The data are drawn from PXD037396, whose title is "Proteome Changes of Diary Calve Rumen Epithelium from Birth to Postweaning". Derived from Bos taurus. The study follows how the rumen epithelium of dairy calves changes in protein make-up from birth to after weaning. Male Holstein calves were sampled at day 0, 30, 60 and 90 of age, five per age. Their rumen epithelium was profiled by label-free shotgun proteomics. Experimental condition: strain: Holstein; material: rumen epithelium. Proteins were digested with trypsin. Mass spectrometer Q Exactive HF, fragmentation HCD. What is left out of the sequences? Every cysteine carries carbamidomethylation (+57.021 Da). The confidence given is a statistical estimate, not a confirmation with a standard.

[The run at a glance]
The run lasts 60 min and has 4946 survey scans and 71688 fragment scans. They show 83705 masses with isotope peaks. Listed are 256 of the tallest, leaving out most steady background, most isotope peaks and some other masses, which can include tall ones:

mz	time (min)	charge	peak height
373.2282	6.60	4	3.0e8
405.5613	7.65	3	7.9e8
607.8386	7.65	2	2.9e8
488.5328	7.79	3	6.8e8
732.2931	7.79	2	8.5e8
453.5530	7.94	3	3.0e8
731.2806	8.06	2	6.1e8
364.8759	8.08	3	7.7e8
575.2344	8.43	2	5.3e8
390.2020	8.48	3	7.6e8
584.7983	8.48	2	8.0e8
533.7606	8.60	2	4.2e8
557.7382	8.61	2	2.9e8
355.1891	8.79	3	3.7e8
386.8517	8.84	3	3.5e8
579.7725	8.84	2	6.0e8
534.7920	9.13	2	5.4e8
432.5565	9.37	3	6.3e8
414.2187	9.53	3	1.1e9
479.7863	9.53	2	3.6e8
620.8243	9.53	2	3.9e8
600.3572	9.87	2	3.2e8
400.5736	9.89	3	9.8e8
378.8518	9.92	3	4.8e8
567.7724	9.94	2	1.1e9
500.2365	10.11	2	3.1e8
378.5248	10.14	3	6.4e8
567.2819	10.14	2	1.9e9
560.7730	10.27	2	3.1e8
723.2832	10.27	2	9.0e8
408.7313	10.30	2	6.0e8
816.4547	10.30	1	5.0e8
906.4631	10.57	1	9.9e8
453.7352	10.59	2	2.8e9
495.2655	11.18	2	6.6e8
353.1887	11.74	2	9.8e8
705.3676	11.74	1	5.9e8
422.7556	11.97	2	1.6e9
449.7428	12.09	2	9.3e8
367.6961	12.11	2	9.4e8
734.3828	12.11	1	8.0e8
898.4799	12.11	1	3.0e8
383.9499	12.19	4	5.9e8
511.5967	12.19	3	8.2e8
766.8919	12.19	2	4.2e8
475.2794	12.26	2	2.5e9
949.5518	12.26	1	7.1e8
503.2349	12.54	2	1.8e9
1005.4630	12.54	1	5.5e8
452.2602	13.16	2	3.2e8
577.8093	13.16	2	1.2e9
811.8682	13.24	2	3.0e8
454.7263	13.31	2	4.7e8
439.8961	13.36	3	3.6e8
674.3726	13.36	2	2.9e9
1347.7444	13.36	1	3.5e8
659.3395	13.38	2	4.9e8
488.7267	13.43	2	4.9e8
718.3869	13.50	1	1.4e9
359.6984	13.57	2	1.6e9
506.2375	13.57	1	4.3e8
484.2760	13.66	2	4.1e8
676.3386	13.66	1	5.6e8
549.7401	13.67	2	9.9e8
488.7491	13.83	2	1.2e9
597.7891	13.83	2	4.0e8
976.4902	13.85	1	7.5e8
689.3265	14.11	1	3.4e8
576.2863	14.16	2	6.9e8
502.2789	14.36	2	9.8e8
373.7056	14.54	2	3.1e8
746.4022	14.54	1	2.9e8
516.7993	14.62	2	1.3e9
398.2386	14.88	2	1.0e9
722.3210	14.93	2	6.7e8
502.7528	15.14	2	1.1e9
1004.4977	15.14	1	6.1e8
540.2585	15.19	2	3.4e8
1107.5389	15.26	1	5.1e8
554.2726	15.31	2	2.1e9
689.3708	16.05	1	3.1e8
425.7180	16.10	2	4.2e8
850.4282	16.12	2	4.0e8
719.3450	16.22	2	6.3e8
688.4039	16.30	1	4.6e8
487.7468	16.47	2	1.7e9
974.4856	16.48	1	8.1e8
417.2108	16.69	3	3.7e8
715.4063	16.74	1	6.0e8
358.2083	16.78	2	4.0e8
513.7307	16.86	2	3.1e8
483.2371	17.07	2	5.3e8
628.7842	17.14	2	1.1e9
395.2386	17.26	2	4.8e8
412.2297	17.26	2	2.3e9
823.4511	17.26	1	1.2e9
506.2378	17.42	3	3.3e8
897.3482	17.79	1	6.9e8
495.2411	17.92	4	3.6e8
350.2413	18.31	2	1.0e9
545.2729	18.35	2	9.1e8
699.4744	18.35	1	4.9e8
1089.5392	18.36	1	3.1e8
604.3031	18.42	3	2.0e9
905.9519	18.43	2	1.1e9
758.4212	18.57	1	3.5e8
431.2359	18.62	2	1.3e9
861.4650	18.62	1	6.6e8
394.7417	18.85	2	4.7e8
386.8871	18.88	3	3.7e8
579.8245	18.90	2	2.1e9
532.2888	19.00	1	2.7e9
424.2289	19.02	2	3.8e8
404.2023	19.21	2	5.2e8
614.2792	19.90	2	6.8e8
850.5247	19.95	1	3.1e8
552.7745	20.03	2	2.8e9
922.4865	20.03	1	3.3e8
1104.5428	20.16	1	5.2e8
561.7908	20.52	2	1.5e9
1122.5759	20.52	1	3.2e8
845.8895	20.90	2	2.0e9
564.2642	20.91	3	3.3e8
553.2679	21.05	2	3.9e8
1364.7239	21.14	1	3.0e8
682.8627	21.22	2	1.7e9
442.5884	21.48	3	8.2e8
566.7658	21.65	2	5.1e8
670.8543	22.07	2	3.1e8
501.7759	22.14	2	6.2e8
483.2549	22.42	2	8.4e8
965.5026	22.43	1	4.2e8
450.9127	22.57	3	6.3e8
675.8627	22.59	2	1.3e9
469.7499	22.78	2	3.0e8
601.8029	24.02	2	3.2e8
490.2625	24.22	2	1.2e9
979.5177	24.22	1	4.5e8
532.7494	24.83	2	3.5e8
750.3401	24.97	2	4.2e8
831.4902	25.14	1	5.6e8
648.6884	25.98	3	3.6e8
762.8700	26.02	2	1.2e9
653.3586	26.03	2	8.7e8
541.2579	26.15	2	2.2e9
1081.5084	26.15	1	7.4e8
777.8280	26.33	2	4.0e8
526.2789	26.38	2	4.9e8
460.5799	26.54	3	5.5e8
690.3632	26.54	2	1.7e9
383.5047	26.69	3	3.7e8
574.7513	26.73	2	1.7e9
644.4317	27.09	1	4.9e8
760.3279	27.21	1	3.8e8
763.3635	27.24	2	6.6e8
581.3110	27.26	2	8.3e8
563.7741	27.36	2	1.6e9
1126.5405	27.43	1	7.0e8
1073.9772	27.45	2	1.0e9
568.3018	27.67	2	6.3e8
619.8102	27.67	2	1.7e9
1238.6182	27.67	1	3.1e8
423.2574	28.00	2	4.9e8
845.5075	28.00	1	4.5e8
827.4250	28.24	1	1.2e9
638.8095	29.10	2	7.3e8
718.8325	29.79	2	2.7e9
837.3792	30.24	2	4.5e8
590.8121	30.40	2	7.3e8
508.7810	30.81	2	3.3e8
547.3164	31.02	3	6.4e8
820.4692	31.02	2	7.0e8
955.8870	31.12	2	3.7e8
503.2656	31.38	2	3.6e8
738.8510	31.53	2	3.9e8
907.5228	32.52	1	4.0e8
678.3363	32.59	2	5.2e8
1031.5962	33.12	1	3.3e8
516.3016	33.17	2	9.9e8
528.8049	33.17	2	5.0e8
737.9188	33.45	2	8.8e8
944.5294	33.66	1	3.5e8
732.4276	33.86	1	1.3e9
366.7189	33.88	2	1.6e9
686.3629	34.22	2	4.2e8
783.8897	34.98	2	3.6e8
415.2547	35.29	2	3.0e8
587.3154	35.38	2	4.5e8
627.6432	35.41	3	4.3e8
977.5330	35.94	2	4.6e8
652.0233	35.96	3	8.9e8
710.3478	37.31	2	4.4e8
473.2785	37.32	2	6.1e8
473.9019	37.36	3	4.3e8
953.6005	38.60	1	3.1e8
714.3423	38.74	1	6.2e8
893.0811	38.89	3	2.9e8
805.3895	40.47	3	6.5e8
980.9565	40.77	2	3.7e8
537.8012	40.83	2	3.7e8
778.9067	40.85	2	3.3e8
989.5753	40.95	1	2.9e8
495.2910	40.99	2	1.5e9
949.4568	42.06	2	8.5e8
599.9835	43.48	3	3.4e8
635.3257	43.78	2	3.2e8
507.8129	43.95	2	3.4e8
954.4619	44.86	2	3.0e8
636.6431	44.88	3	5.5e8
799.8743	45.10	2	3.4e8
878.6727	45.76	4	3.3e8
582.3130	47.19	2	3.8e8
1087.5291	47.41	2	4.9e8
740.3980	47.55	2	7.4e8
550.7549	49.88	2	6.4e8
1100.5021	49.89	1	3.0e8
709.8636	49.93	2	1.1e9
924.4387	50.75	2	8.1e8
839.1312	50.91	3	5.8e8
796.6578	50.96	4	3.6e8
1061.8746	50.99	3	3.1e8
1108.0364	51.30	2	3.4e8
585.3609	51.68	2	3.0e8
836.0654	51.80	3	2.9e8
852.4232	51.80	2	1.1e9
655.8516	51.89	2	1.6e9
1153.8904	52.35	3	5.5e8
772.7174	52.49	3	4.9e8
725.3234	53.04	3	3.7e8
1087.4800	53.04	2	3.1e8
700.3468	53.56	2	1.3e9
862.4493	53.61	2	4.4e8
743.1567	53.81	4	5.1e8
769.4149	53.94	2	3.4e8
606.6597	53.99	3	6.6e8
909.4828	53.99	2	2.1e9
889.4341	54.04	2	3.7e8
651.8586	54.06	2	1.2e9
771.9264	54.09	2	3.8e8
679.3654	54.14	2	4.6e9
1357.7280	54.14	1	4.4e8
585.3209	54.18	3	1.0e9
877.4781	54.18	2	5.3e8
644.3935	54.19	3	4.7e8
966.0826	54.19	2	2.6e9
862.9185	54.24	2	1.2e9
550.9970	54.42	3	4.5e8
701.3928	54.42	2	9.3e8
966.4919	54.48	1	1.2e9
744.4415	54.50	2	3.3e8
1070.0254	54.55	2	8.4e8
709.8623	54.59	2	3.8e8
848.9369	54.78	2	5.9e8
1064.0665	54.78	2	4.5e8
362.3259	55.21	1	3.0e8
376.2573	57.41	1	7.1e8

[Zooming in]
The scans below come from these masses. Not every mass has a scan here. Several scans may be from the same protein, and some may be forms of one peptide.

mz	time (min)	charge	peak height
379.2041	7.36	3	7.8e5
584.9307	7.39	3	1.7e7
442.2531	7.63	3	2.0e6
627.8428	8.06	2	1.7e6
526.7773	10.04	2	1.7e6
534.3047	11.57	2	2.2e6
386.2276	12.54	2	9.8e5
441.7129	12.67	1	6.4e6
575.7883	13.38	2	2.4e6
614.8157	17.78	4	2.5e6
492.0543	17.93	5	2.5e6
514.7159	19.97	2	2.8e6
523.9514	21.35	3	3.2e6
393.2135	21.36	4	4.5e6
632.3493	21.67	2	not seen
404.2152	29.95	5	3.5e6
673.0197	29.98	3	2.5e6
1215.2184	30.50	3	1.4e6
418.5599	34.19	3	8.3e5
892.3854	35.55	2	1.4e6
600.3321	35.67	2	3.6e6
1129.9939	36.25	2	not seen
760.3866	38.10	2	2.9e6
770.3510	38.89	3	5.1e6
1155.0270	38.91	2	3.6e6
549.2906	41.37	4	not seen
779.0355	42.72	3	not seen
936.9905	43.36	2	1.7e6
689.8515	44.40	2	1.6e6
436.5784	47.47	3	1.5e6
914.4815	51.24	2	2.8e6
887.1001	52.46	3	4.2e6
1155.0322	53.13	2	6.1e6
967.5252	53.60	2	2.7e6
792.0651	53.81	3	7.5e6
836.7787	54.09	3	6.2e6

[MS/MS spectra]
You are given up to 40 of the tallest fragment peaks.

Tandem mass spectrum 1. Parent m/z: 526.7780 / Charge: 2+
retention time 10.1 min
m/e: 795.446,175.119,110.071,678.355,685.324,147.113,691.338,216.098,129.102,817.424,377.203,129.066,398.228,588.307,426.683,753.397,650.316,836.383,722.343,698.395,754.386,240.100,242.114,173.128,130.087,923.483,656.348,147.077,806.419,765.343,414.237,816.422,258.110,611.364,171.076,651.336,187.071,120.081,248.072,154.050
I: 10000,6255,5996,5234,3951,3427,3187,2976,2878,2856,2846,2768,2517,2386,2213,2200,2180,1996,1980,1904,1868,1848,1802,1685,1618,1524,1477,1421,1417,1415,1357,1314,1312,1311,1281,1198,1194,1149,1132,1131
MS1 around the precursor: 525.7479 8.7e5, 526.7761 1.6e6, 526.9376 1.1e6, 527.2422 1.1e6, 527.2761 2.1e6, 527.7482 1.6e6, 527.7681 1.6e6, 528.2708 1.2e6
Hits:
#1 EQPSSIVHR (confidence 0.99)
Fragment ions: 110.071 (H immonium) | 175.119 (y1) | 240.100 (b2-H2O) | 258.110 (b2) | 398.228 (y7^2+) | 611.364 (y5) | 698.395 (y6) | 795.446 (y7)

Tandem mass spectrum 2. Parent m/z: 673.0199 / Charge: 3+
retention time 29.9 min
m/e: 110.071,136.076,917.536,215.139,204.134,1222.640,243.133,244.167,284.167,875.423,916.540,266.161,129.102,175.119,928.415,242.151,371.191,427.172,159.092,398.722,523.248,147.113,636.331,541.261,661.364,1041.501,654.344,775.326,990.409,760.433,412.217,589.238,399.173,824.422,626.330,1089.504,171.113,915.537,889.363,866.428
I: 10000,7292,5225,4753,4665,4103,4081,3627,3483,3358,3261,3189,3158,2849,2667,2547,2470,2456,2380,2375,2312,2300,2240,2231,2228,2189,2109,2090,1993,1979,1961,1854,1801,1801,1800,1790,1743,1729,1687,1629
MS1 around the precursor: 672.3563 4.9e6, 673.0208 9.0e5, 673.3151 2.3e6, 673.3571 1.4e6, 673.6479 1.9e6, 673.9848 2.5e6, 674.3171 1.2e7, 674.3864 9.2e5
Hits:
#1 IETWHKPDLGTLENVHK (confidence 0.90)
Fragment ions: 110.071 (H immonium) | 129.102 (y1-H2O) | 147.113 (y1) | 159.092 (W immonium) | 215.139 (a2) | 243.133 (b2) | 266.161 (y2-H2O) | 284.167 (y2) | 412.217 (y7-NH3^2+) | 626.330 (y5) | 1222.640 (y11)

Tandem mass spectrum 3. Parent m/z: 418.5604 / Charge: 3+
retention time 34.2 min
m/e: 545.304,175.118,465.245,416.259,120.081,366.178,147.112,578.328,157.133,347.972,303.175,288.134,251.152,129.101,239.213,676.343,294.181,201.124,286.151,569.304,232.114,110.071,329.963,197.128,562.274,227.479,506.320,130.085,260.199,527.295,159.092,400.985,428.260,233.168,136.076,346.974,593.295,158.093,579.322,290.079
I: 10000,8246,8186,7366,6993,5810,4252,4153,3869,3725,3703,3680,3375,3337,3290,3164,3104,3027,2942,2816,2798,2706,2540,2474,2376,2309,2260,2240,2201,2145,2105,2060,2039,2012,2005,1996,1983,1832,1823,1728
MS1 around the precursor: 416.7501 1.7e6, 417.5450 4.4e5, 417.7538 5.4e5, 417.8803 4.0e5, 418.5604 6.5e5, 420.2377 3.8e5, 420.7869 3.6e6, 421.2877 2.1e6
Hits:
#1 LHDVLMELQR (confidence 0.99)
Fragment ions: 110.071 (H immonium) | 158.093 (y1-NH3) | 175.118 (y1) | 251.152 (b2) | 286.151 (y2-NH3) | 303.175 (y2) | 366.178 (b3) | 416.259 (y3) | 465.245 (b4) | 527.295 (y4-H2O) | 545.304 (y4) | 562.274 (y9-NH3^2+) | 578.328 (b5) | 676.343 (y5)

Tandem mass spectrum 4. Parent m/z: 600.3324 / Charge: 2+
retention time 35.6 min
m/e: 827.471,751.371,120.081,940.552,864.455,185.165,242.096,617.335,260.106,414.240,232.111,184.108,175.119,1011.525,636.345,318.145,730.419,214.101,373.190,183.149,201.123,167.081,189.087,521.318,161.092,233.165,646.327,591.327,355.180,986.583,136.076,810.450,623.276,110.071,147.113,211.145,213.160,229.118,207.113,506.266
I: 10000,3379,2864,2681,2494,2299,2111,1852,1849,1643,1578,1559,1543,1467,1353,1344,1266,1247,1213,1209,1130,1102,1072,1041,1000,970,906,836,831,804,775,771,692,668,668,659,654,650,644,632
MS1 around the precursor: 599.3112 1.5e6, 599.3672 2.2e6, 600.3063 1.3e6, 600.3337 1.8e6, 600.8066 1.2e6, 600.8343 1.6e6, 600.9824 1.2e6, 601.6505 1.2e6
Hits:
#1 QMLPLNTNIR (confidence 0.99)
Fragment ions: 175.119 (y1) | 183.149 (int(LP-CO)) | 211.145 (int(LP)) | 232.111 (a2) | 242.096 (b2-H2O) | 260.106 (b2) | 355.180 (b3-H2O) | 373.190 (b3) | 414.240 (y7^2+) | 591.327 (p-H2O^2+) | 617.335 (y5) | 730.419 (y6) | 810.450 (y7-NH3) | 827.471 (y7) | 940.552 (y8)

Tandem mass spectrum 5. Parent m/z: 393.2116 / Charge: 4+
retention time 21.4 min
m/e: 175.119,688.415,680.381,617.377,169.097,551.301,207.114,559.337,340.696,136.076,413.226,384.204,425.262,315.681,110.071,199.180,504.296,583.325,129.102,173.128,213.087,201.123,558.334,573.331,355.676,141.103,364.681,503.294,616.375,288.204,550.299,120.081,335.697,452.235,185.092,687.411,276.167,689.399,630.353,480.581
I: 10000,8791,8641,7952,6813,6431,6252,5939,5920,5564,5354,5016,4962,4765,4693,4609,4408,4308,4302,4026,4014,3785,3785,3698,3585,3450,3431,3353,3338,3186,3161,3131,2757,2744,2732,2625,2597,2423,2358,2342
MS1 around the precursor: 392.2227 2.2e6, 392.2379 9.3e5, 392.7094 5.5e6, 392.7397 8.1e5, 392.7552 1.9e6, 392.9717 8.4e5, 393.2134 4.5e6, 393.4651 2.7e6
Hits:
#1 LQELDKYPGIHTR (confidence 0.90)
Fragment ions: 110.071 (H immonium) | 136.076 (Y immonium) | 175.119 (y1) | 207.114 (y3^2+) | 276.167 (y2) | 340.696 (y6^2+) | 413.226 (y3) | 583.325 (y5) | 680.381 (y6)

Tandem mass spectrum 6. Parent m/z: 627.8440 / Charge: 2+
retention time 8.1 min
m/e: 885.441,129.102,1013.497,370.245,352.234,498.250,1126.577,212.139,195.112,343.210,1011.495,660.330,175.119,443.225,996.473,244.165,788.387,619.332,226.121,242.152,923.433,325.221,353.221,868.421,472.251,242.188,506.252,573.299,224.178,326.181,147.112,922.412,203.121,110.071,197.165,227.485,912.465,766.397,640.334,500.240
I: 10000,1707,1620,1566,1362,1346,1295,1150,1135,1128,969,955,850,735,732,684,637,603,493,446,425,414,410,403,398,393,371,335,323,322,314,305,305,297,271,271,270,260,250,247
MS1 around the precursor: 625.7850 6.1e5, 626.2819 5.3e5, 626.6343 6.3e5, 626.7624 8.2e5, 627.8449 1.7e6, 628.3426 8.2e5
Hits:
#1 KLQPQSTEPAR (confidence 0.99)
Fragment ions: 175.119 (y1) | 224.178 (b2-H2O) | 242.152 (int(LQ)) | 242.188 (b2) | 326.181 (y3-NH3) | 343.210 (y3) | 352.234 (b3-H2O) | 353.221 (b3-NH3) | 370.245 (b3) | 443.225 (y8^2+) | 472.251 (y4) | 498.250 (y9-H2O^2+) | 573.299 (y5) | 619.332 (p-NH3^2+) | 660.330 (y6) | 788.387 (y7) | 868.421 (y8-NH3) | 885.441 (y8) | 996.473 (y9-NH3) | 1013.497 (y9) | 1126.577 (y10)

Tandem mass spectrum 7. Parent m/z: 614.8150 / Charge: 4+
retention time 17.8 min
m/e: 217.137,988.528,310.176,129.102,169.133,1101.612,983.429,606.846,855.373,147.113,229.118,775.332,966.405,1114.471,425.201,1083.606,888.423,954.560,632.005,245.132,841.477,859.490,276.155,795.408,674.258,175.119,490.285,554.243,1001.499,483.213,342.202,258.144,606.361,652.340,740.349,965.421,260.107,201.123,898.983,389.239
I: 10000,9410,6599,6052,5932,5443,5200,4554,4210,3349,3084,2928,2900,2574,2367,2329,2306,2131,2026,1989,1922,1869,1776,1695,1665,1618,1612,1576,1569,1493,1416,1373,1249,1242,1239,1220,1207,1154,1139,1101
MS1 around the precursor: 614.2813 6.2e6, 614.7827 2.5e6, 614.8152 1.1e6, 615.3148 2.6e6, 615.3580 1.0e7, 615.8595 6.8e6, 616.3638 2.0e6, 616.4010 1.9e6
Hits:
#1 GDKDFPPAAAQVAHQKPHASIDR (confidence 0.60)
#2 none of these (confidence 0.40)
Fragment ions: 175.119 (y1) | 632.005 (y18^3+) | 795.408 (y7) | 898.983 (y17^2+)
Probably mixed in: KIEQQLTLEK, charge 2, m/z 615.36; its peaks: 147.113 (y1) | 276.155 (y2) | 389.239 (y3) | 490.285 (y4) | 841.477 (b7) | 859.490 (y7) | 954.560 (b8) | 988.528 (y8) | 1083.606 (b9) | 1101.612 (y9)

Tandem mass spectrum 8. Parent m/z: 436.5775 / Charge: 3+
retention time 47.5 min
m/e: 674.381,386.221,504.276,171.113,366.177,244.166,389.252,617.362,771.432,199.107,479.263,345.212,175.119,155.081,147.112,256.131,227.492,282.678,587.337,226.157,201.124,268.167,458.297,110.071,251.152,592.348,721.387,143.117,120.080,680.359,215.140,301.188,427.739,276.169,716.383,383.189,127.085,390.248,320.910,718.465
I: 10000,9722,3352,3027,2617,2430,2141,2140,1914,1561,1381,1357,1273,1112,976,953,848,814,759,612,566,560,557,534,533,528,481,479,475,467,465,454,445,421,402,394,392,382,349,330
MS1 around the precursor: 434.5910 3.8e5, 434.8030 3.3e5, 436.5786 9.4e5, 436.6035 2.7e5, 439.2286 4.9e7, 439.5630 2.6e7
Hits:
#1 DLHLLEEITPK (confidence 0.99)
Fragment ions: 110.071 (H immonium) | 147.112 (y1) | 201.124 (a2) | 226.157 (y2-H2O) | 244.166 (y2) | 345.212 (y3) | 366.177 (b3) | 458.297 (y4) | 479.263 (b4) | 587.337 (y5) | 592.348 (b5) | 716.383 (y6) | 721.387 (b6)

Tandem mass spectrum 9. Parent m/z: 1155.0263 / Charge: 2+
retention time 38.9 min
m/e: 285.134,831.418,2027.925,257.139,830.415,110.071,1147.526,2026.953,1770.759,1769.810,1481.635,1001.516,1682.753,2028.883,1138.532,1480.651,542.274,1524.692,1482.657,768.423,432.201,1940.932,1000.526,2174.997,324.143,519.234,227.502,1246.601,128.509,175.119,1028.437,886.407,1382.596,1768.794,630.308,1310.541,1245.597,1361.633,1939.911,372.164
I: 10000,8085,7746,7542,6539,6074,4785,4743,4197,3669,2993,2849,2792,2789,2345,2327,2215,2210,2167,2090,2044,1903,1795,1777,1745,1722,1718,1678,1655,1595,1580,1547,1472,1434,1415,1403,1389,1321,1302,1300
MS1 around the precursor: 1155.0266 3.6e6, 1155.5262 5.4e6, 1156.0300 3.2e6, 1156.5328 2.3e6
Hits:
#1 HFSGLSGTYDEDAVPTLSPCR (confidence 0.90)
Fragment ions: 110.071 (H immonium) | 175.119 (y1) | 257.139 (a2) | 285.134 (b2) | 372.164 (b3) | 432.201 (y3) | 519.234 (y4) | 542.274 (b5) | 830.415 (y7) | 1000.526 (y9)

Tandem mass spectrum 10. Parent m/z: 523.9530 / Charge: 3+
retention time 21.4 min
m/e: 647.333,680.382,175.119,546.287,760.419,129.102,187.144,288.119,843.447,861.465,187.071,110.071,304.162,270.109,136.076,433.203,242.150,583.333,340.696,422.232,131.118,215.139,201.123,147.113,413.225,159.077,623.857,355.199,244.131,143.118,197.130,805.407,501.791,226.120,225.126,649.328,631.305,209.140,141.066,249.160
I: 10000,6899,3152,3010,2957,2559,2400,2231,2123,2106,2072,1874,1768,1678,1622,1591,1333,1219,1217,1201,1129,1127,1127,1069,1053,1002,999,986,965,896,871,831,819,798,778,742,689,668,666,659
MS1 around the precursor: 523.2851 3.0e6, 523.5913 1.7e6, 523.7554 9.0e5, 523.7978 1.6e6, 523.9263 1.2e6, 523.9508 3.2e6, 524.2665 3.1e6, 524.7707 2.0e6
The same neutral mass as scan 5, in a different charge state and at about the same time. The peaks in common include scan 5's y1, y3, y5, y6 and y6^2+.
Hits:
#1 LQELDKYPGIHTR (confidence 0.99)
Fragment ions: 110.071 (H immonium) | 136.076 (Y immonium) | 175.119 (y1) | 225.126 (b2-NH3) | 242.150 (b2) | 340.696 (y6^2+) | 355.199 (b6-H2O^2+) | 413.225 (y3) | 583.333 (y5) | 680.382 (y6) | 843.447 (y7)
Probably mixed in: ADTLTLEER, charge 2, m/z 524.27; its peaks: 187.071 (b2) | 288.119 (b3) | 304.162 (y2) | 433.203 (y3) | 546.287 (y4) | 647.333 (y5) | 760.419 (y6) | 861.465 (y7)

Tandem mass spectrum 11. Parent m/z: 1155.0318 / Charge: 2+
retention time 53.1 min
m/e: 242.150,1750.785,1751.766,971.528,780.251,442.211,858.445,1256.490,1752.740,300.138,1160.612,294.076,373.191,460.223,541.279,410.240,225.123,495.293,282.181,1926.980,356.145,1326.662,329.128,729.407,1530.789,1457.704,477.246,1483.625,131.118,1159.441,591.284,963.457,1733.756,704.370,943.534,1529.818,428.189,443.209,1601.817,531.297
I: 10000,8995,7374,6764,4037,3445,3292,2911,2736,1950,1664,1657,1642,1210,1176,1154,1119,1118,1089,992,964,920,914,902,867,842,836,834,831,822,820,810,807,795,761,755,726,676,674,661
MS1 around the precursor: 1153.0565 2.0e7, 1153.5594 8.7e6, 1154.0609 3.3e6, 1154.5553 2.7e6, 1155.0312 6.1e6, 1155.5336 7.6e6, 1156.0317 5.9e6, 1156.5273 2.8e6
Hits:
#1 LQMSVPGILNPHEIPEEMCD (confidence 0.90)
Fragment ions: 225.123 (b2-NH3) | 242.150 (b2) | 294.076 (y2) | 356.145 (int(PEE)) | 373.191 (b3) | 442.211 (b4-H2O) | 460.223 (b4) | 477.246 (int(PHEI)) | 495.293 (int(PGILN)) | 541.279 (b5-H2O) | 780.251 (y6) | 1159.441 (y9) | 1256.490 (y10) | 1483.625 (y12) | 1529.818 (b14) | 1733.756 (y15-NH3) | 1750.785 (y15)

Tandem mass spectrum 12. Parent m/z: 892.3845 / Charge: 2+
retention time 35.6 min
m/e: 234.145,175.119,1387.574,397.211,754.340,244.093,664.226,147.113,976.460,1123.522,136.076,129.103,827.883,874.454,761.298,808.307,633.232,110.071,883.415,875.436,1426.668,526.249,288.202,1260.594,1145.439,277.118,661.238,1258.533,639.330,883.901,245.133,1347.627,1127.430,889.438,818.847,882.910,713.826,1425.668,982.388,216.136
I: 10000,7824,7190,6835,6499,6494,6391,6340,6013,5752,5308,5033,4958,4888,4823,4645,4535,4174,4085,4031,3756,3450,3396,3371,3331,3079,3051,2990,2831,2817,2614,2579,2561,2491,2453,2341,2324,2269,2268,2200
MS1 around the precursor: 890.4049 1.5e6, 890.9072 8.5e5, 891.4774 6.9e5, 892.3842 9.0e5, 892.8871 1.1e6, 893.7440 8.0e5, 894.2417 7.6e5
Hits:
#1 FECSHFSSYLEYSK (confidence 0.99)
Fragment ions: 110.071 (H immonium) | 129.103 (y1-H2O) | 136.076 (Y immonium) | 147.113 (y1) | 216.136 (y2-H2O) | 234.145 (y2) | 277.118 (b2) | 397.211 (y3) | 526.249 (y4) | 639.330 (y5) | 661.238 (b5) | 754.340 (y12^2+) | 808.307 (b6) | 818.847 (y13^2+) | 889.438 (y7) | 976.460 (y8) | 982.388 (b8) | 1123.522 (y9) | 1127.430 (b9-H2O) | 1145.439 (b9) | 1258.533 (b10) | 1260.594 (y10) | 1347.627 (y11) | 1387.574 (b11)

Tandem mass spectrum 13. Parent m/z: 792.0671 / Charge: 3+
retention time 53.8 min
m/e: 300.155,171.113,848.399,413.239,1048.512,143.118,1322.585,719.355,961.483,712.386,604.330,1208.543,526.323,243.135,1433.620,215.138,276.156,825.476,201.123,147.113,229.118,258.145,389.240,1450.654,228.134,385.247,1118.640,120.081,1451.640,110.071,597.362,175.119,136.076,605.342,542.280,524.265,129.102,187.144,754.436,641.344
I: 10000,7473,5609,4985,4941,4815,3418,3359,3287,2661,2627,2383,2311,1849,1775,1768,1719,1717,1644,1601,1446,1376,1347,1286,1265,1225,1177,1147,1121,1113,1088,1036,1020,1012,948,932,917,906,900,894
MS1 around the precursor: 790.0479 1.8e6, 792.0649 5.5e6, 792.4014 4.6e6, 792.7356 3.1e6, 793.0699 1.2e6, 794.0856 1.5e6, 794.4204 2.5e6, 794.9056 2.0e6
Hits:
#1 AVELLADIVQNCSLEDSQIEK (confidence 0.99)
Fragment ions: 129.102 (y1-H2O) | 143.118 (a2) | 147.113 (y1) | 171.113 (b2) | 201.123 (int(SL)) | 215.138 (int(EL-CO)) | 228.134 (int(VQ)) | 229.118 (int(VE)) | 243.135 (int(EL)) | 258.145 (y2-H2O) | 276.156 (y2) | 300.155 (b3) | 385.247 (a4) | 389.240 (y3) | 413.239 (b4) | 526.323 (b5) | 597.362 (b6) | 604.330 (y5) | 712.386 (b7) | 719.355 (y6) | 825.476 (b8) | 848.399 (y7) | 961.483 (y8) | 1048.512 (y9) | 1208.543 (y10) | 1322.585 (y11) | 1433.620 (y12-NH3) | 1450.654 (y12)

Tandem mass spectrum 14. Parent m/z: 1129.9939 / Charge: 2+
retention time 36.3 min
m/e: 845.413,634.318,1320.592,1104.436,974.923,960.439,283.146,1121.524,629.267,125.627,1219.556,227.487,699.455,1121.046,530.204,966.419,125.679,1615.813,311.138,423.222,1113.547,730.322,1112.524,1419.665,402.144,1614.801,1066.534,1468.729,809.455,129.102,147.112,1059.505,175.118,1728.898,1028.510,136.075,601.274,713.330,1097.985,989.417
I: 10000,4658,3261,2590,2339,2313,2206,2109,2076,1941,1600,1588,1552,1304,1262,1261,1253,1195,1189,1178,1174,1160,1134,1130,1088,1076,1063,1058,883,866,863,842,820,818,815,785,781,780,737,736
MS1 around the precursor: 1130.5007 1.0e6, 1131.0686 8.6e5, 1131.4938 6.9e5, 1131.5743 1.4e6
Hits:
#1 FYPSGCQVTCVDPNPNFEK (confidence 0.99)
Fragment ions: 129.102 (y1-H2O) | 136.075 (Y immonium) | 147.112 (y1) | 283.146 (a2) | 311.138 (b2) | 402.144 (int(PSGC)) | 423.222 (y3) | 530.204 (int(PSGCQ)) | 601.274 (y10-H2O^2+) | 629.267 (int(PSGCQV)) | 634.318 (y5) | 845.413 (y7) | 960.439 (y8) | 966.419 (y17-NH3^2+) | 974.923 (y17^2+) | 1059.505 (y9) | 1320.592 (y11) | 1419.665 (y12)

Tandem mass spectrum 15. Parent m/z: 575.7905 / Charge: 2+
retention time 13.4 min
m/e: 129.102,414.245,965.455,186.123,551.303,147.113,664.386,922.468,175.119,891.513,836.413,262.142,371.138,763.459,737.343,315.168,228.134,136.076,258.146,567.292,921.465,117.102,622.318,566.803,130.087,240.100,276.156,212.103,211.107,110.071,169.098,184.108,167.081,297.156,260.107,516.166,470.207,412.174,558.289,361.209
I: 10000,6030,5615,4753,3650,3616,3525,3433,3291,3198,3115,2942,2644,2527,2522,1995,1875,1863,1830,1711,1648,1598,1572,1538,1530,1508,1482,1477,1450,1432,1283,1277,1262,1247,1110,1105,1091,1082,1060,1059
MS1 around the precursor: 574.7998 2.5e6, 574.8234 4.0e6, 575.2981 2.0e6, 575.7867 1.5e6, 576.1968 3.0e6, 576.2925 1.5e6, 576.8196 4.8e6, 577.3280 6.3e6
Hits:
#1 GKEVDNFVDK (confidence 0.99)
Fragment ions: 129.102 (y1-H2O) | 130.087 (y1-NH3) | 147.113 (y1) | 169.098 (b2-NH3) | 186.123 (b2) | 262.142 (y2) | 297.156 (b3-H2O) | 315.168 (b3) | 361.209 (y3) | 622.318 (y5) | 737.343 (y6) | 836.413 (y7) | 965.455 (y8)
Probably mixed in: QMQVLHPAAR, charge 2, m/z 575.81; its peaks: 175.119 (y1) | 260.107 (b2) | 414.245 (y4) | 551.303 (y5) | 664.386 (y6) | 763.459 (y7) | 891.513 (y8)

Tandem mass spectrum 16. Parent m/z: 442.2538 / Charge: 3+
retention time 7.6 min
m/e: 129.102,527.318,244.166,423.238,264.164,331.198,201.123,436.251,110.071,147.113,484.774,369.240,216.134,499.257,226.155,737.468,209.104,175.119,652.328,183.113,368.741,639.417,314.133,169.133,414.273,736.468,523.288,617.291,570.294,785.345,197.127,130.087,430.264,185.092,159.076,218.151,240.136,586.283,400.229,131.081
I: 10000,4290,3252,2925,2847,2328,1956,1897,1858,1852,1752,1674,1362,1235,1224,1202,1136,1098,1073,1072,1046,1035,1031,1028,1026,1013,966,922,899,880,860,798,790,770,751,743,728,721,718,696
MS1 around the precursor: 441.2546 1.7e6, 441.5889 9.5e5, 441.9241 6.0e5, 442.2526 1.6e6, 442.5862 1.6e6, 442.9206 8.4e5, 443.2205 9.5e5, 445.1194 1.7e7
Hits:
#1 EVKPSEKPVSPK (confidence 0.99)
Fragment ions: 129.102 (y1-H2O) | 130.087 (y1-NH3) | 147.113 (y1) | 201.123 (a2) | 226.155 (y2-H2O) | 244.166 (y2) | 264.164 (y5^2+) | 314.133 (int(PSE)) | 331.198 (y3) | 430.264 (y4) | 436.251 (y8^2+) | 484.774 (y9^2+) | 523.288 (b5-H2O) | 527.318 (y5) | 652.328 (b6-H2O)

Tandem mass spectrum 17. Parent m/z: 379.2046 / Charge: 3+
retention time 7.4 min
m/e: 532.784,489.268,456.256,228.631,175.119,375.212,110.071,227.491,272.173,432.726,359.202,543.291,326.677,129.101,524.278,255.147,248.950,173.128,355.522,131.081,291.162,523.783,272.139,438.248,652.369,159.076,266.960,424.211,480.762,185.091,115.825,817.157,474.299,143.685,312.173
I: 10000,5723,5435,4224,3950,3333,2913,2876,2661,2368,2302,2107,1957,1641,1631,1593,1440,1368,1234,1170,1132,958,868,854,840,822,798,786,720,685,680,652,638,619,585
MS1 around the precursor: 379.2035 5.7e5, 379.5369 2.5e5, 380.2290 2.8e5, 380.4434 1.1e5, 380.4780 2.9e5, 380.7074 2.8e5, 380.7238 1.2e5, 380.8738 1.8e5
Hits:
#1 ASIDRHPSPR (confidence 0.99)
Fragment ions: 110.071 (H immonium) | 131.081 (a2) | 159.076 (b2) | 175.119 (y1) | 185.091 (int(PS)) | 228.631 (y4^2+) | 255.147 (y2-NH3) | 272.173 (y2) | 355.522 (y9^3+) | 359.202 (y3) | 375.212 (y6^2+) | 424.211 (b8-NH3^2+) | 432.726 (b8^2+) | 438.248 (y4-H2O) | 456.256 (y4) | 480.762 (y8-NH3^2+) | 489.268 (y8^2+) | 523.783 (y9-H2O^2+) | 524.278 (y9-NH3^2+) | 532.784 (y9^2+) | 543.291 (b5)

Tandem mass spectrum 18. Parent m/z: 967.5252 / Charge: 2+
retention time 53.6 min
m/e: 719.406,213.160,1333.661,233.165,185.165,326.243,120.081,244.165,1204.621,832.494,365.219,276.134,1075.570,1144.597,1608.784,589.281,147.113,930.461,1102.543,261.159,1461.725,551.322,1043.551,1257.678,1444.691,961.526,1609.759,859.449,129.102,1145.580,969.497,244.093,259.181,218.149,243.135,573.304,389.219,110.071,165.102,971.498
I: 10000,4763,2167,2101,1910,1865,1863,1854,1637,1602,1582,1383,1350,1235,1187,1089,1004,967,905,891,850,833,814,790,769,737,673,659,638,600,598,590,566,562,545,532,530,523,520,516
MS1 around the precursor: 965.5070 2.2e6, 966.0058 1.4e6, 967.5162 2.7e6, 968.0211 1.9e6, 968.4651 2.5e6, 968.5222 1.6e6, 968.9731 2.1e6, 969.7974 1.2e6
Hits:
#1 VLIFQEENEIPASVFAK (confidence 0.90)
Fragment ions: 120.081 (F immonium) | 129.102 (y1-H2O) | 147.113 (y1) | 185.165 (a2) | 213.160 (b2) | 218.149 (y2) | 233.165 (int(IF-CO)) | 243.135 (int(EI)) | 244.093 (int(EN)) | 261.159 (int(IF)) | 276.134 (int(FQ)) | 326.243 (b3) | 365.219 (y3) | 389.219 (int(IFQ)) | 551.322 (y5) | 573.304 (int(PASVFA)) | 719.406 (y7) | 832.494 (y8) | 859.449 (b7) | 961.526 (y9) | 1075.570 (y10) | 1102.543 (b9) | 1204.621 (y11) | 1333.661 (y12) | 1444.691 (y13-NH3) | 1461.725 (y13) | 1608.784 (y14)

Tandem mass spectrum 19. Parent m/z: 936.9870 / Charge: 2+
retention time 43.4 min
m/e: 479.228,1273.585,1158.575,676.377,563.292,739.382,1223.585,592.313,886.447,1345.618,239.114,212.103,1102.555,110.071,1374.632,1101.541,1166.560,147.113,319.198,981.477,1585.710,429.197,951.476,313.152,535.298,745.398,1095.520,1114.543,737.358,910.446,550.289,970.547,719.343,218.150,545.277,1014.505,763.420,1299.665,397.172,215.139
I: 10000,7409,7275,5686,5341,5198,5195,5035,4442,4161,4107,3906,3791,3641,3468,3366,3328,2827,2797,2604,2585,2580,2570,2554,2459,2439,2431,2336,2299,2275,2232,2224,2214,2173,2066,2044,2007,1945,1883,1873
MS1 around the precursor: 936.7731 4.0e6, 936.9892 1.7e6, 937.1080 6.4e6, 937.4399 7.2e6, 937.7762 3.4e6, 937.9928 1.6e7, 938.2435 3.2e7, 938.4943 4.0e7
Hits:
#1 LLSEMDDVNLQVQNVR (confidence 0.60)
#2 none of these (confidence 0.40)
Fragment ions: 970.547 (y8) | 1299.665 (y11)
Probably mixed in: HTGPGILSM(+15.99)ANAGPNTNGSQFFICTAK, charge 3, m/z 936.44; its peaks: 147.113 (y1) | 218.150 (y2) | 239.114 (b2) | 319.198 (y3) | 479.228 (y4) | 563.292 (b6) | 592.313 (y5) | 676.377 (b7) | 739.382 (y6) | 886.447 (y7) | 910.446 (b9) | 981.477 (b10) | 1014.505 (y8) | 1095.520 (b11) | 1101.541 (y9) | 1166.560 (b12) | 1223.585 (b13)

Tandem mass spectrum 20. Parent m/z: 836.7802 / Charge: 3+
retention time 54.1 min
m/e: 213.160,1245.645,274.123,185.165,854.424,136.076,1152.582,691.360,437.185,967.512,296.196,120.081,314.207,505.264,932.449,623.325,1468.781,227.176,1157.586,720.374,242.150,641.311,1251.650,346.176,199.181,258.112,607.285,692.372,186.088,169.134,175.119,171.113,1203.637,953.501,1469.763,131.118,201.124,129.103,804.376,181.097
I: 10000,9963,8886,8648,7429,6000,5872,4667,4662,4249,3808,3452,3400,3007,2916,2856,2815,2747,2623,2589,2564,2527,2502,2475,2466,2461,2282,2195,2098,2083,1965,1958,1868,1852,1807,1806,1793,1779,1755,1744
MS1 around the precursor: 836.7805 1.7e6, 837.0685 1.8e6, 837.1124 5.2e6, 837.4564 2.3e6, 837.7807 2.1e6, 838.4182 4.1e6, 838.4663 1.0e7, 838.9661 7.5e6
Hits:
#1 VILPVSVEEYQVGQLYSVAEASK (confidence 0.90)
Fragment ions: 129.103 (y1-H2O) | 136.076 (Y immonium) | 185.165 (a2) | 213.160 (b2) | 505.264 (y5) | 641.311 (int(PVSVEE)) | 691.360 (y7) | 854.424 (y8) | 967.512 (y9) | 1152.582 (y11) | 1251.650 (y12)

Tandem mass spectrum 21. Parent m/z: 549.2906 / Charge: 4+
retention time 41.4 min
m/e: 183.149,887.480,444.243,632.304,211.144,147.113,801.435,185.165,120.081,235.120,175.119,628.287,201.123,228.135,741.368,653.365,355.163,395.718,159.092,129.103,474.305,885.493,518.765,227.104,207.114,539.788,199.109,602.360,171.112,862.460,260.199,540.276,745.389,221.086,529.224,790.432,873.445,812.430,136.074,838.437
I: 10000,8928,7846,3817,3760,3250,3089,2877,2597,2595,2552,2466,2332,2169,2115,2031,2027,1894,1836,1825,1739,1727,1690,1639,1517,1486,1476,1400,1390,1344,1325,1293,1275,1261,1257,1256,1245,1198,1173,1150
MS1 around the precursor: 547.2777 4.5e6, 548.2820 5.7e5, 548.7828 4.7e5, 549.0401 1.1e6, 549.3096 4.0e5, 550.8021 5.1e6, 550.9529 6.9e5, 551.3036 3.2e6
Hits:
#1 IVGGCVSKPHSWPWQVSLR at M+1 (confidence 0.80)
#2 none of these (confidence 0.20)
Fragment ions: 159.092 (W immonium) | 175.119 (y1) | 185.165 (a2) | 474.305 (y4) | 602.360 (y5) | 801.435 (b8) | 885.493 (y7)

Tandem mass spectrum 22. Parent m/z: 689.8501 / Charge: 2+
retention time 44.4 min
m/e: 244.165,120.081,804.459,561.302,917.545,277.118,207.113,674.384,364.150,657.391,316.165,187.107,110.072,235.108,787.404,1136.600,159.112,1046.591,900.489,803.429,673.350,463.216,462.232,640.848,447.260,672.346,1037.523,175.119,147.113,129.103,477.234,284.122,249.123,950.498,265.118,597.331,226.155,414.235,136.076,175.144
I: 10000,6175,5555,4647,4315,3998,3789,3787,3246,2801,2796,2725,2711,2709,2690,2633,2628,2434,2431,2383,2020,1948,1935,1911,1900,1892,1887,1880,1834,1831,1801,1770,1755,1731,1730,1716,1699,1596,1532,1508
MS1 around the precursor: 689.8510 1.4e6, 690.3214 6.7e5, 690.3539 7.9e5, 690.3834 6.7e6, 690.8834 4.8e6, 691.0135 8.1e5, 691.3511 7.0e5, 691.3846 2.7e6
Hits:
#1 EYSVLNAIDQAR (confidence 0.90)
Fragment ions: 136.076 (Y immonium) | 175.119 (y1) | 265.118 (a2) | 673.350 (y6) | 787.404 (y7) | 900.489 (y8)

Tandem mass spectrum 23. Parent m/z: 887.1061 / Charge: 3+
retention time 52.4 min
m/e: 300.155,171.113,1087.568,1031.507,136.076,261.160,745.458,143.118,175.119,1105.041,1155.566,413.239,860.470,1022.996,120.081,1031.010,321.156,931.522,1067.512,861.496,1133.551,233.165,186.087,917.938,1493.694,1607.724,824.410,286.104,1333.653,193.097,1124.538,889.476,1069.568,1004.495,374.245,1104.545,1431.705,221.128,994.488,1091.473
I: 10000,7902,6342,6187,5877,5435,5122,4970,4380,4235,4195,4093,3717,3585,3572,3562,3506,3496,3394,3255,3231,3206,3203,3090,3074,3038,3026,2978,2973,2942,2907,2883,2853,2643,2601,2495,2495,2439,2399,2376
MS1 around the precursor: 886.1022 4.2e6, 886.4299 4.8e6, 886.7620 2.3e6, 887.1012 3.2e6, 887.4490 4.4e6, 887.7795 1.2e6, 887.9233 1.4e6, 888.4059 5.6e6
Relative to scan 13, the neutral mass is about 285.12 Da heavier. Recurring here: that scan's b2, b3 and b4. Shifted by that mass: that scan's y6 to 1004.495 (y8 here), y9 to 1333.653 (y11 here), y11 to 1607.724 (y13 here).
Hits:
#1 AVELLADIVQNCSLEDSQIEKER (confidence 0.90)
Fragment ions: 143.118 (a2) | 171.113 (b2) | 175.119 (y1) | 300.155 (b3) | 413.239 (b4) | 889.476 (y7) | 917.938 (y15^2+) | 1004.495 (y8) | 1022.996 (y17-H2O^2+) | 1067.512 (y18^2+) | 1133.551 (y9) | 1333.653 (y11) | 1493.694 (y12) | 1607.724 (y13)

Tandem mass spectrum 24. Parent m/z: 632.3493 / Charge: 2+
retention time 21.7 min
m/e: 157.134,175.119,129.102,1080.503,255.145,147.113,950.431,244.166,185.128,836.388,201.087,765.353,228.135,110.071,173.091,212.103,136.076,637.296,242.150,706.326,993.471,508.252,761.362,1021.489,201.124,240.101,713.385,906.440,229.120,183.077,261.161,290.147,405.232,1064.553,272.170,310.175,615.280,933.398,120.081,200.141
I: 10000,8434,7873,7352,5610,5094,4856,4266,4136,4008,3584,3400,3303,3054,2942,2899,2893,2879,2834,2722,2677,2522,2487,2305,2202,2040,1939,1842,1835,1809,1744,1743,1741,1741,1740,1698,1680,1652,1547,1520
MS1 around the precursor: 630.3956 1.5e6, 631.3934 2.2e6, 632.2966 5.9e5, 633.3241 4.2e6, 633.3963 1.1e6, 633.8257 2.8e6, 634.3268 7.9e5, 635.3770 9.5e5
Hits:
#1 KEENVLQYLK (confidence 0.60)
#2 none of these (confidence 0.40)
Fragment ions: 129.102 (y1-H2O) | 136.076 (Y immonium) | 147.113 (y1) | 713.385 (b6)

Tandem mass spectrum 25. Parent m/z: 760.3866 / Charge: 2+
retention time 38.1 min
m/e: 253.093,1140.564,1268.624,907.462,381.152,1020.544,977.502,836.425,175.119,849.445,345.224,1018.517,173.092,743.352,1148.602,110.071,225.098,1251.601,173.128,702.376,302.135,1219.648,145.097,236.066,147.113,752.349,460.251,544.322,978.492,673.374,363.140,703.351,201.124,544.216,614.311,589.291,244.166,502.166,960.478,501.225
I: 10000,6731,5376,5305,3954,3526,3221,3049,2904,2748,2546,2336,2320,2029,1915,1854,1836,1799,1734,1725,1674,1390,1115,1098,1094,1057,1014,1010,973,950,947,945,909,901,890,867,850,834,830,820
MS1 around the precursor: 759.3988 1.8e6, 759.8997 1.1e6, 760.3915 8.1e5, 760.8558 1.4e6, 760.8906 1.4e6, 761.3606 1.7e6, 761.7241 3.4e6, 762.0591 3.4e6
Hits:
#1 SLSDVSAEDIQSLR (confidence 0.90)
Fragment ions: 173.128 (a2) | 175.119 (y1) | 201.124 (b2) | 589.291 (b6) | 1018.517 (y9)
Probably mixed in: DHQYQFLEDAVR, charge 2, m/z 760.86; its peaks: 253.093 (b2) | 345.224 (y3) | 381.152 (b3) | 460.251 (y4) | 544.216 (b4) | 702.376 (y6) | 849.445 (y7) | 977.502 (y8) | 1140.564 (y9) | 1268.624 (y10)

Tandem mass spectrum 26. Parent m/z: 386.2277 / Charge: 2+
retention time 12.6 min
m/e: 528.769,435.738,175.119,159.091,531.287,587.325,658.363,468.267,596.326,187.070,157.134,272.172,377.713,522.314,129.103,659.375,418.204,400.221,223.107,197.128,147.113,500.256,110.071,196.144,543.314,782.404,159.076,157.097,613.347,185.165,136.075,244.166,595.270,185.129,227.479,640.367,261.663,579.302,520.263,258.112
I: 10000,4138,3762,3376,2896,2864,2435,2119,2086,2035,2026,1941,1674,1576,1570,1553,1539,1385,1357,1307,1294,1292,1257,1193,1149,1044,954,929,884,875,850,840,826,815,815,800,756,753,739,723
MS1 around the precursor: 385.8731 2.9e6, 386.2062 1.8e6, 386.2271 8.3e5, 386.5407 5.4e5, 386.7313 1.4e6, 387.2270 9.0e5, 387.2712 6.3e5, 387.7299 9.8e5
Hits:
#1 LAGLNQR (confidence 0.90)
Fragment ions: 157.134 (a2) | 175.119 (y1) | 185.129 (b2) | 377.713 (p-NH3^2+) | 587.325 (y5) | 658.363 (y6)

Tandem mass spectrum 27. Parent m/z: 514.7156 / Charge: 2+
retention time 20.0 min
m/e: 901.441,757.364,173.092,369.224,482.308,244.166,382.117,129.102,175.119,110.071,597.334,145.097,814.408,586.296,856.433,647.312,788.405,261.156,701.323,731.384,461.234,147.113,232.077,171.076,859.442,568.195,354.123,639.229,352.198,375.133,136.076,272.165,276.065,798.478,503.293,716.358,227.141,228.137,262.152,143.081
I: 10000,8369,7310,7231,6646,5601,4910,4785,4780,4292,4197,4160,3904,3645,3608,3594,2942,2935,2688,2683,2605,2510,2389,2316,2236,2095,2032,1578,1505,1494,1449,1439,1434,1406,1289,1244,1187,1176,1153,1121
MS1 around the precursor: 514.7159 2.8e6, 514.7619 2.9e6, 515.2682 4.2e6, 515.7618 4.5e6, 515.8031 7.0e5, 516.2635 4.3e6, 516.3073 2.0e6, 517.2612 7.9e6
Hits:
#1 EGEHADENK (confidence 0.50)
#2 none of these (confidence 0.50)
Fragment ions: 110.071 (H immonium) | 129.102 (y1-H2O) | 147.113 (y1) | 261.156 (y2) | 639.229 (b6)

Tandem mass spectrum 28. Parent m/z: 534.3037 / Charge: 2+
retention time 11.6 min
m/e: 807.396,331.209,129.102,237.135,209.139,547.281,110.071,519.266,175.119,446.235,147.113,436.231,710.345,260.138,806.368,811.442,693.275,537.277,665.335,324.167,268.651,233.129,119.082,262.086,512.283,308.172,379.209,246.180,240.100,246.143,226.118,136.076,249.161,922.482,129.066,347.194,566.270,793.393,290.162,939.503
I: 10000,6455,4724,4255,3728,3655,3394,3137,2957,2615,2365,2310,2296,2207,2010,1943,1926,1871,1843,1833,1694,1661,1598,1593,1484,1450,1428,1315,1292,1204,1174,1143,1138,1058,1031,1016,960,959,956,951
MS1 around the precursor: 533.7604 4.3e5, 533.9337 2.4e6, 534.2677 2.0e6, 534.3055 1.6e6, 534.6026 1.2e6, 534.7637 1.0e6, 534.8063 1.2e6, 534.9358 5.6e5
Hits:
#1 KQWLHEVK (confidence 0.90)
Fragment ions: 110.071 (H immonium) | 129.102 (y1-H2O) | 147.113 (y1) | 246.180 (y2) | 347.194 (b5^2+) | 512.283 (y4) | 811.442 (y6) | 922.482 (y7-NH3) | 939.503 (y7)

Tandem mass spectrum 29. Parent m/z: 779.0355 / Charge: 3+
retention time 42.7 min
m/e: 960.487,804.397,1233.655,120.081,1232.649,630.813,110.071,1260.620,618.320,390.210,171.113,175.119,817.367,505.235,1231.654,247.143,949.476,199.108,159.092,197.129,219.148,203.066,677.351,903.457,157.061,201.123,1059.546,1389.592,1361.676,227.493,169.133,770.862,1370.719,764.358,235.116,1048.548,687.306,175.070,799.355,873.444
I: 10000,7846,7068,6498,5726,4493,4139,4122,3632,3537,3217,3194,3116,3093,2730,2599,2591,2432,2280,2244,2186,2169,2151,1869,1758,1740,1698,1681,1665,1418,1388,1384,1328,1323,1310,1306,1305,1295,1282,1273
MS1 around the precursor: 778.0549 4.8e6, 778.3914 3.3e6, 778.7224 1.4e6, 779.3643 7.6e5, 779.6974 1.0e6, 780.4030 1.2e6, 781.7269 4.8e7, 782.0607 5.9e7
Hits:
#1 VASEQSSQPTCTVGVWIDAGSR (confidence 0.90)
Fragment ions: 159.092 (W immonium) | 171.113 (b2) | 175.119 (y1) | 390.210 (y4) | 505.235 (y5) | 618.320 (y6) | 799.355 (b8-H2O) | 804.397 (y7) | 817.367 (b8) | 903.457 (y8) | 960.487 (y9) | 1059.546 (y10)
Probably mixed in: VPTPDVSVVDLTCR, charge 2, m/z 779.40; its peaks: 197.129 (b2) | 949.476 (y8) | 1048.548 (y9) | 1260.620 (y11) | 1361.676 (y12)

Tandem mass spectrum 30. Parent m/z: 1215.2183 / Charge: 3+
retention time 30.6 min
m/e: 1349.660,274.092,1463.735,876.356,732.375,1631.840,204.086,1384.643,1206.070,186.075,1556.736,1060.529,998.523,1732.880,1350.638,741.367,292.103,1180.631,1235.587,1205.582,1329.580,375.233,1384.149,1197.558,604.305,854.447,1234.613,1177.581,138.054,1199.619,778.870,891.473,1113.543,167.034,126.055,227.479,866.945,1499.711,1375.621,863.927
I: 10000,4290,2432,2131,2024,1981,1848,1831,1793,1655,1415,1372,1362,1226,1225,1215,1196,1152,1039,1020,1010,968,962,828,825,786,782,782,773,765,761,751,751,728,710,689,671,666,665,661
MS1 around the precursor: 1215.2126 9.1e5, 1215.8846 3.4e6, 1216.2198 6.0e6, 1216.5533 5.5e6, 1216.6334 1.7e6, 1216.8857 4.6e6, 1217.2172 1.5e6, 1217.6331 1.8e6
Hits:
#1 GESTEDKEPEQVQNSEEGLGGGSSEDLLHNDTVR at M+1 (confidence 0.80)
#2 GESTEDKEPEQVQN(+0.98)SEEGLGGGSSEDLLHNDTVR (confidence 0.05)
Fragment ions for the leading candidate: 375.233 (y3) | 604.305 (y5) | 741.367 (y6) | 778.870 (y15^2+) | 854.447 (y7) | 863.927 (y17^2+) | 876.356 (b8) | 1329.580 (b12) | 1375.621 (y26-NH3^2+) | 1384.149 (y26^2+) | 1384.643 (y26^2+ M+1) | 1499.711 (y14) | 1556.736 (y15)

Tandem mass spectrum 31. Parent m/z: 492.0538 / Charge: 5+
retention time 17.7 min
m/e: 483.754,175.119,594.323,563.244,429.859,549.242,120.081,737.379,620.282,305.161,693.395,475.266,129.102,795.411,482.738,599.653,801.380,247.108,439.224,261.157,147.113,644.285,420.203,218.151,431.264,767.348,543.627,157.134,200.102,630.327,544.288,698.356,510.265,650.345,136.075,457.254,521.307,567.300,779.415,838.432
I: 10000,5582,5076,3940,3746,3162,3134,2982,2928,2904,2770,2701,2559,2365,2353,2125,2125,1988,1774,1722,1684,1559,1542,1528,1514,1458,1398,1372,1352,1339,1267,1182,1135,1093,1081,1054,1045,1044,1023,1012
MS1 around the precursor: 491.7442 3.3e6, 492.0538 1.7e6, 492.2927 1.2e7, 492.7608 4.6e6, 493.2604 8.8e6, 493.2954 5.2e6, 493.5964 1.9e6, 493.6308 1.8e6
Hits:
#1 GDKDFPPAAAQVAHQKPHASIDR (confidence 0.90)
Fragment ions: 120.081 (F immonium) | 175.119 (y1) | 543.627 (y15^3+) | 563.244 (b5) | 567.300 (y16^3+) | 599.653 (y17^3+) | 630.327 (y11^2+) | 698.356 (y6) | 779.415 (y14^2+) | 795.411 (y7)
Probably mixed in: SGTSEFLNK, charge 2, m/z 491.74; its peaks: 147.113 (y1) | 261.157 (y2) | 521.307 (y4) | 650.345 (y5) | 737.379 (y6) | 838.432 (y7)

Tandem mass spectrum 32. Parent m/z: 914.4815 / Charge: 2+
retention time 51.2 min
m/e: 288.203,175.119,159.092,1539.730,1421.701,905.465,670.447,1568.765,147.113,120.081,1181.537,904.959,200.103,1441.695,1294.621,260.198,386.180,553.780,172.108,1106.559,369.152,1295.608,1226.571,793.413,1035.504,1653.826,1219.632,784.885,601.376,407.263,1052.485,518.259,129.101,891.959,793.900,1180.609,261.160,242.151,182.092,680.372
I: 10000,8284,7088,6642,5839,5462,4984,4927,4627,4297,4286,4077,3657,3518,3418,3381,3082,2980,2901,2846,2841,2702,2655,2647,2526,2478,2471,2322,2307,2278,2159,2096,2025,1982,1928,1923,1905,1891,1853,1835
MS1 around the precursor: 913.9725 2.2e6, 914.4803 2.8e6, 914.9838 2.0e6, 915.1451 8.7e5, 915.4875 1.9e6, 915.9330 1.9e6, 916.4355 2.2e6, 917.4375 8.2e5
Hits:
#1 IQARPNPEEALSDFLK (confidence 0.99)
Fragment ions: 120.081 (F immonium) | 129.101 (y1-H2O) | 147.113 (y1) | 242.151 (b2) | 260.198 (y2) | 407.263 (y3) | 518.259 (b9^2+) | 553.780 (b10^2+) | 680.372 (b6) | 784.885 (b14^2+) | 793.900 (y14^2+) | 905.465 (p-H2O^2+) | 1035.504 (b9) | 1106.559 (b10) | 1219.632 (b11) | 1421.701 (b13) | 1568.765 (b14)

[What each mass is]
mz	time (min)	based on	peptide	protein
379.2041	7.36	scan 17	ASIDRHPSPR	DAP
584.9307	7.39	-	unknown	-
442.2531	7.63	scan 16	EVKPSEKPVSPK	ARHGEF7
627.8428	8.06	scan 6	KLQPQSTEPAR	HDGFL2
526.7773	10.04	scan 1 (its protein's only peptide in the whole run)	EQPSSIVHR	EFEMP2 (rests on one peptide)
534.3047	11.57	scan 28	KQWLHEVK	GOT2
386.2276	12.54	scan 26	LAGLNQR	UTRN
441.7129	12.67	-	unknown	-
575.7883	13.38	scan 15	GKEVDNFVDK	ARCN1
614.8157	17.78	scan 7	GDKDFPPAAAQVAHQKPHASIDR (uncertain)	DAP, if the peptide is right
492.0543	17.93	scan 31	GDKDFPPAAAQVAHQKPHASIDR	DAP
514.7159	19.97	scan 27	EGEHADENK (only a guess)	CAVIN2, if the peptide is right
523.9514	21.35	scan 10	LQELDKYPGIHTR	BDH2
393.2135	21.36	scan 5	LQELDKYPGIHTR	BDH2
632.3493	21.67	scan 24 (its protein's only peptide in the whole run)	KEENVLQYLK (uncertain)	PPP1R42, if the peptide is right (rests on one peptide)
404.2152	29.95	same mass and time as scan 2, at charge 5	IETWHKPDLGTLENVHK	PITPNA
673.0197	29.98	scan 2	IETWHKPDLGTLENVHK	PITPNA
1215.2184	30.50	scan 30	GESTEDKEPEQVQNSEEGLGGGSSEDLLHNDTVR at M+1 (uncertain)	HDGFL2
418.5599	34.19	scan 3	LHDVLMELQR	UTRN
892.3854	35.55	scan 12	FECSHFSSYLEYSK	COMT
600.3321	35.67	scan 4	QMLPLNTNIR	XPO1
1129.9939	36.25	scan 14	FYPSGCQVTCVDPNPNFEK	TMT1A
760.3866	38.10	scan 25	SLSDVSAEDIQSLR	LMO7
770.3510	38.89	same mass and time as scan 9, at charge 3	HFSGLSGTYDEDAVPTLSPCR	UQCRC1
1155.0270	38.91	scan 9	HFSGLSGTYDEDAVPTLSPCR	UQCRC1
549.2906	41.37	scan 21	IVGGCVSKPHSWPWQVSLR at M+1 (uncertain)	PLG, if the peptide is right
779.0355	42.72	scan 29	VASEQSSQPTCTVGVWIDAGSR	UQCRC1
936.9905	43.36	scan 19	LLSEMDDVNLQVQNVR (uncertain)	UTRN, if the peptide is right
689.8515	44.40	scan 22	EYSVLNAIDQAR	UTRN
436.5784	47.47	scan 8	DLHLLEEITPK	UTRN
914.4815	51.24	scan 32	IQARPNPEEALSDFLK	BDH2
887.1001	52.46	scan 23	AVELLADIVQNCSLEDSQIEKER	UQCRC1
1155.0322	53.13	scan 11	LQMSVPGILNPHEIPEEMCD	XPO1
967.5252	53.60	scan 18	VLIFQEENEIPASVFAK	CAVIN2
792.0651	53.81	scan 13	AVELLADIVQNCSLEDSQIEK	UQCRC1
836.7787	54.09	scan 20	VILPVSVEEYQVGQLYSVAEASK	PITPNA

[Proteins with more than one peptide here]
- Scans 2 and 20: 2 peptides of Phosphatidylinositol transfer protein alpha isoform (PITPNA, Q2HJ54). These scans cover residues 9-31 and 111-127 of its 270 residues.
- Scans 3, 8, 22 and 26: 4 peptides of Utrophin (UTRN, A0AAA9TJR2). These scans cover residues 420-429, 1012-1022, 2063-2069 and 2618-2629 of its 3439 residues. Scan 19 may belong here too.
- Scans 4 and 11: 2 peptides of Exportin-1 (XPO1, E1BE98). These scans cover residues 296-305 and 1052-1071 of its 1071 residues.
- Scans 5, 10 and 32: 2 peptides of Dehydrogenase/reductase SDR family member 6 (BDH2, Q3T046). These scans cover residues 43-55 and 189-204 of its 245 residues.
- Scans 6 and 30: 2 peptides of Hepatoma-derived growth factor-related protein 2 (HDGFL2, F1MT65). These scans cover residues 414-424 and 610-643 of its 673 residues.
- Scans 9, 13, 23 and 29: 4 peptides of Cytochrome b-c1 complex subunit 1, mitochondrial (UQCRC1, P31800). These scans cover residues 59-80, 143-165 and 249-269 of its 480 residues.
- Scans 17 and 31: 2 peptides of Death-associated protein 1 (DAP, Q5EAE6). These scans cover residues 66-93 of its 102 residues. Scan 7 may belong here too.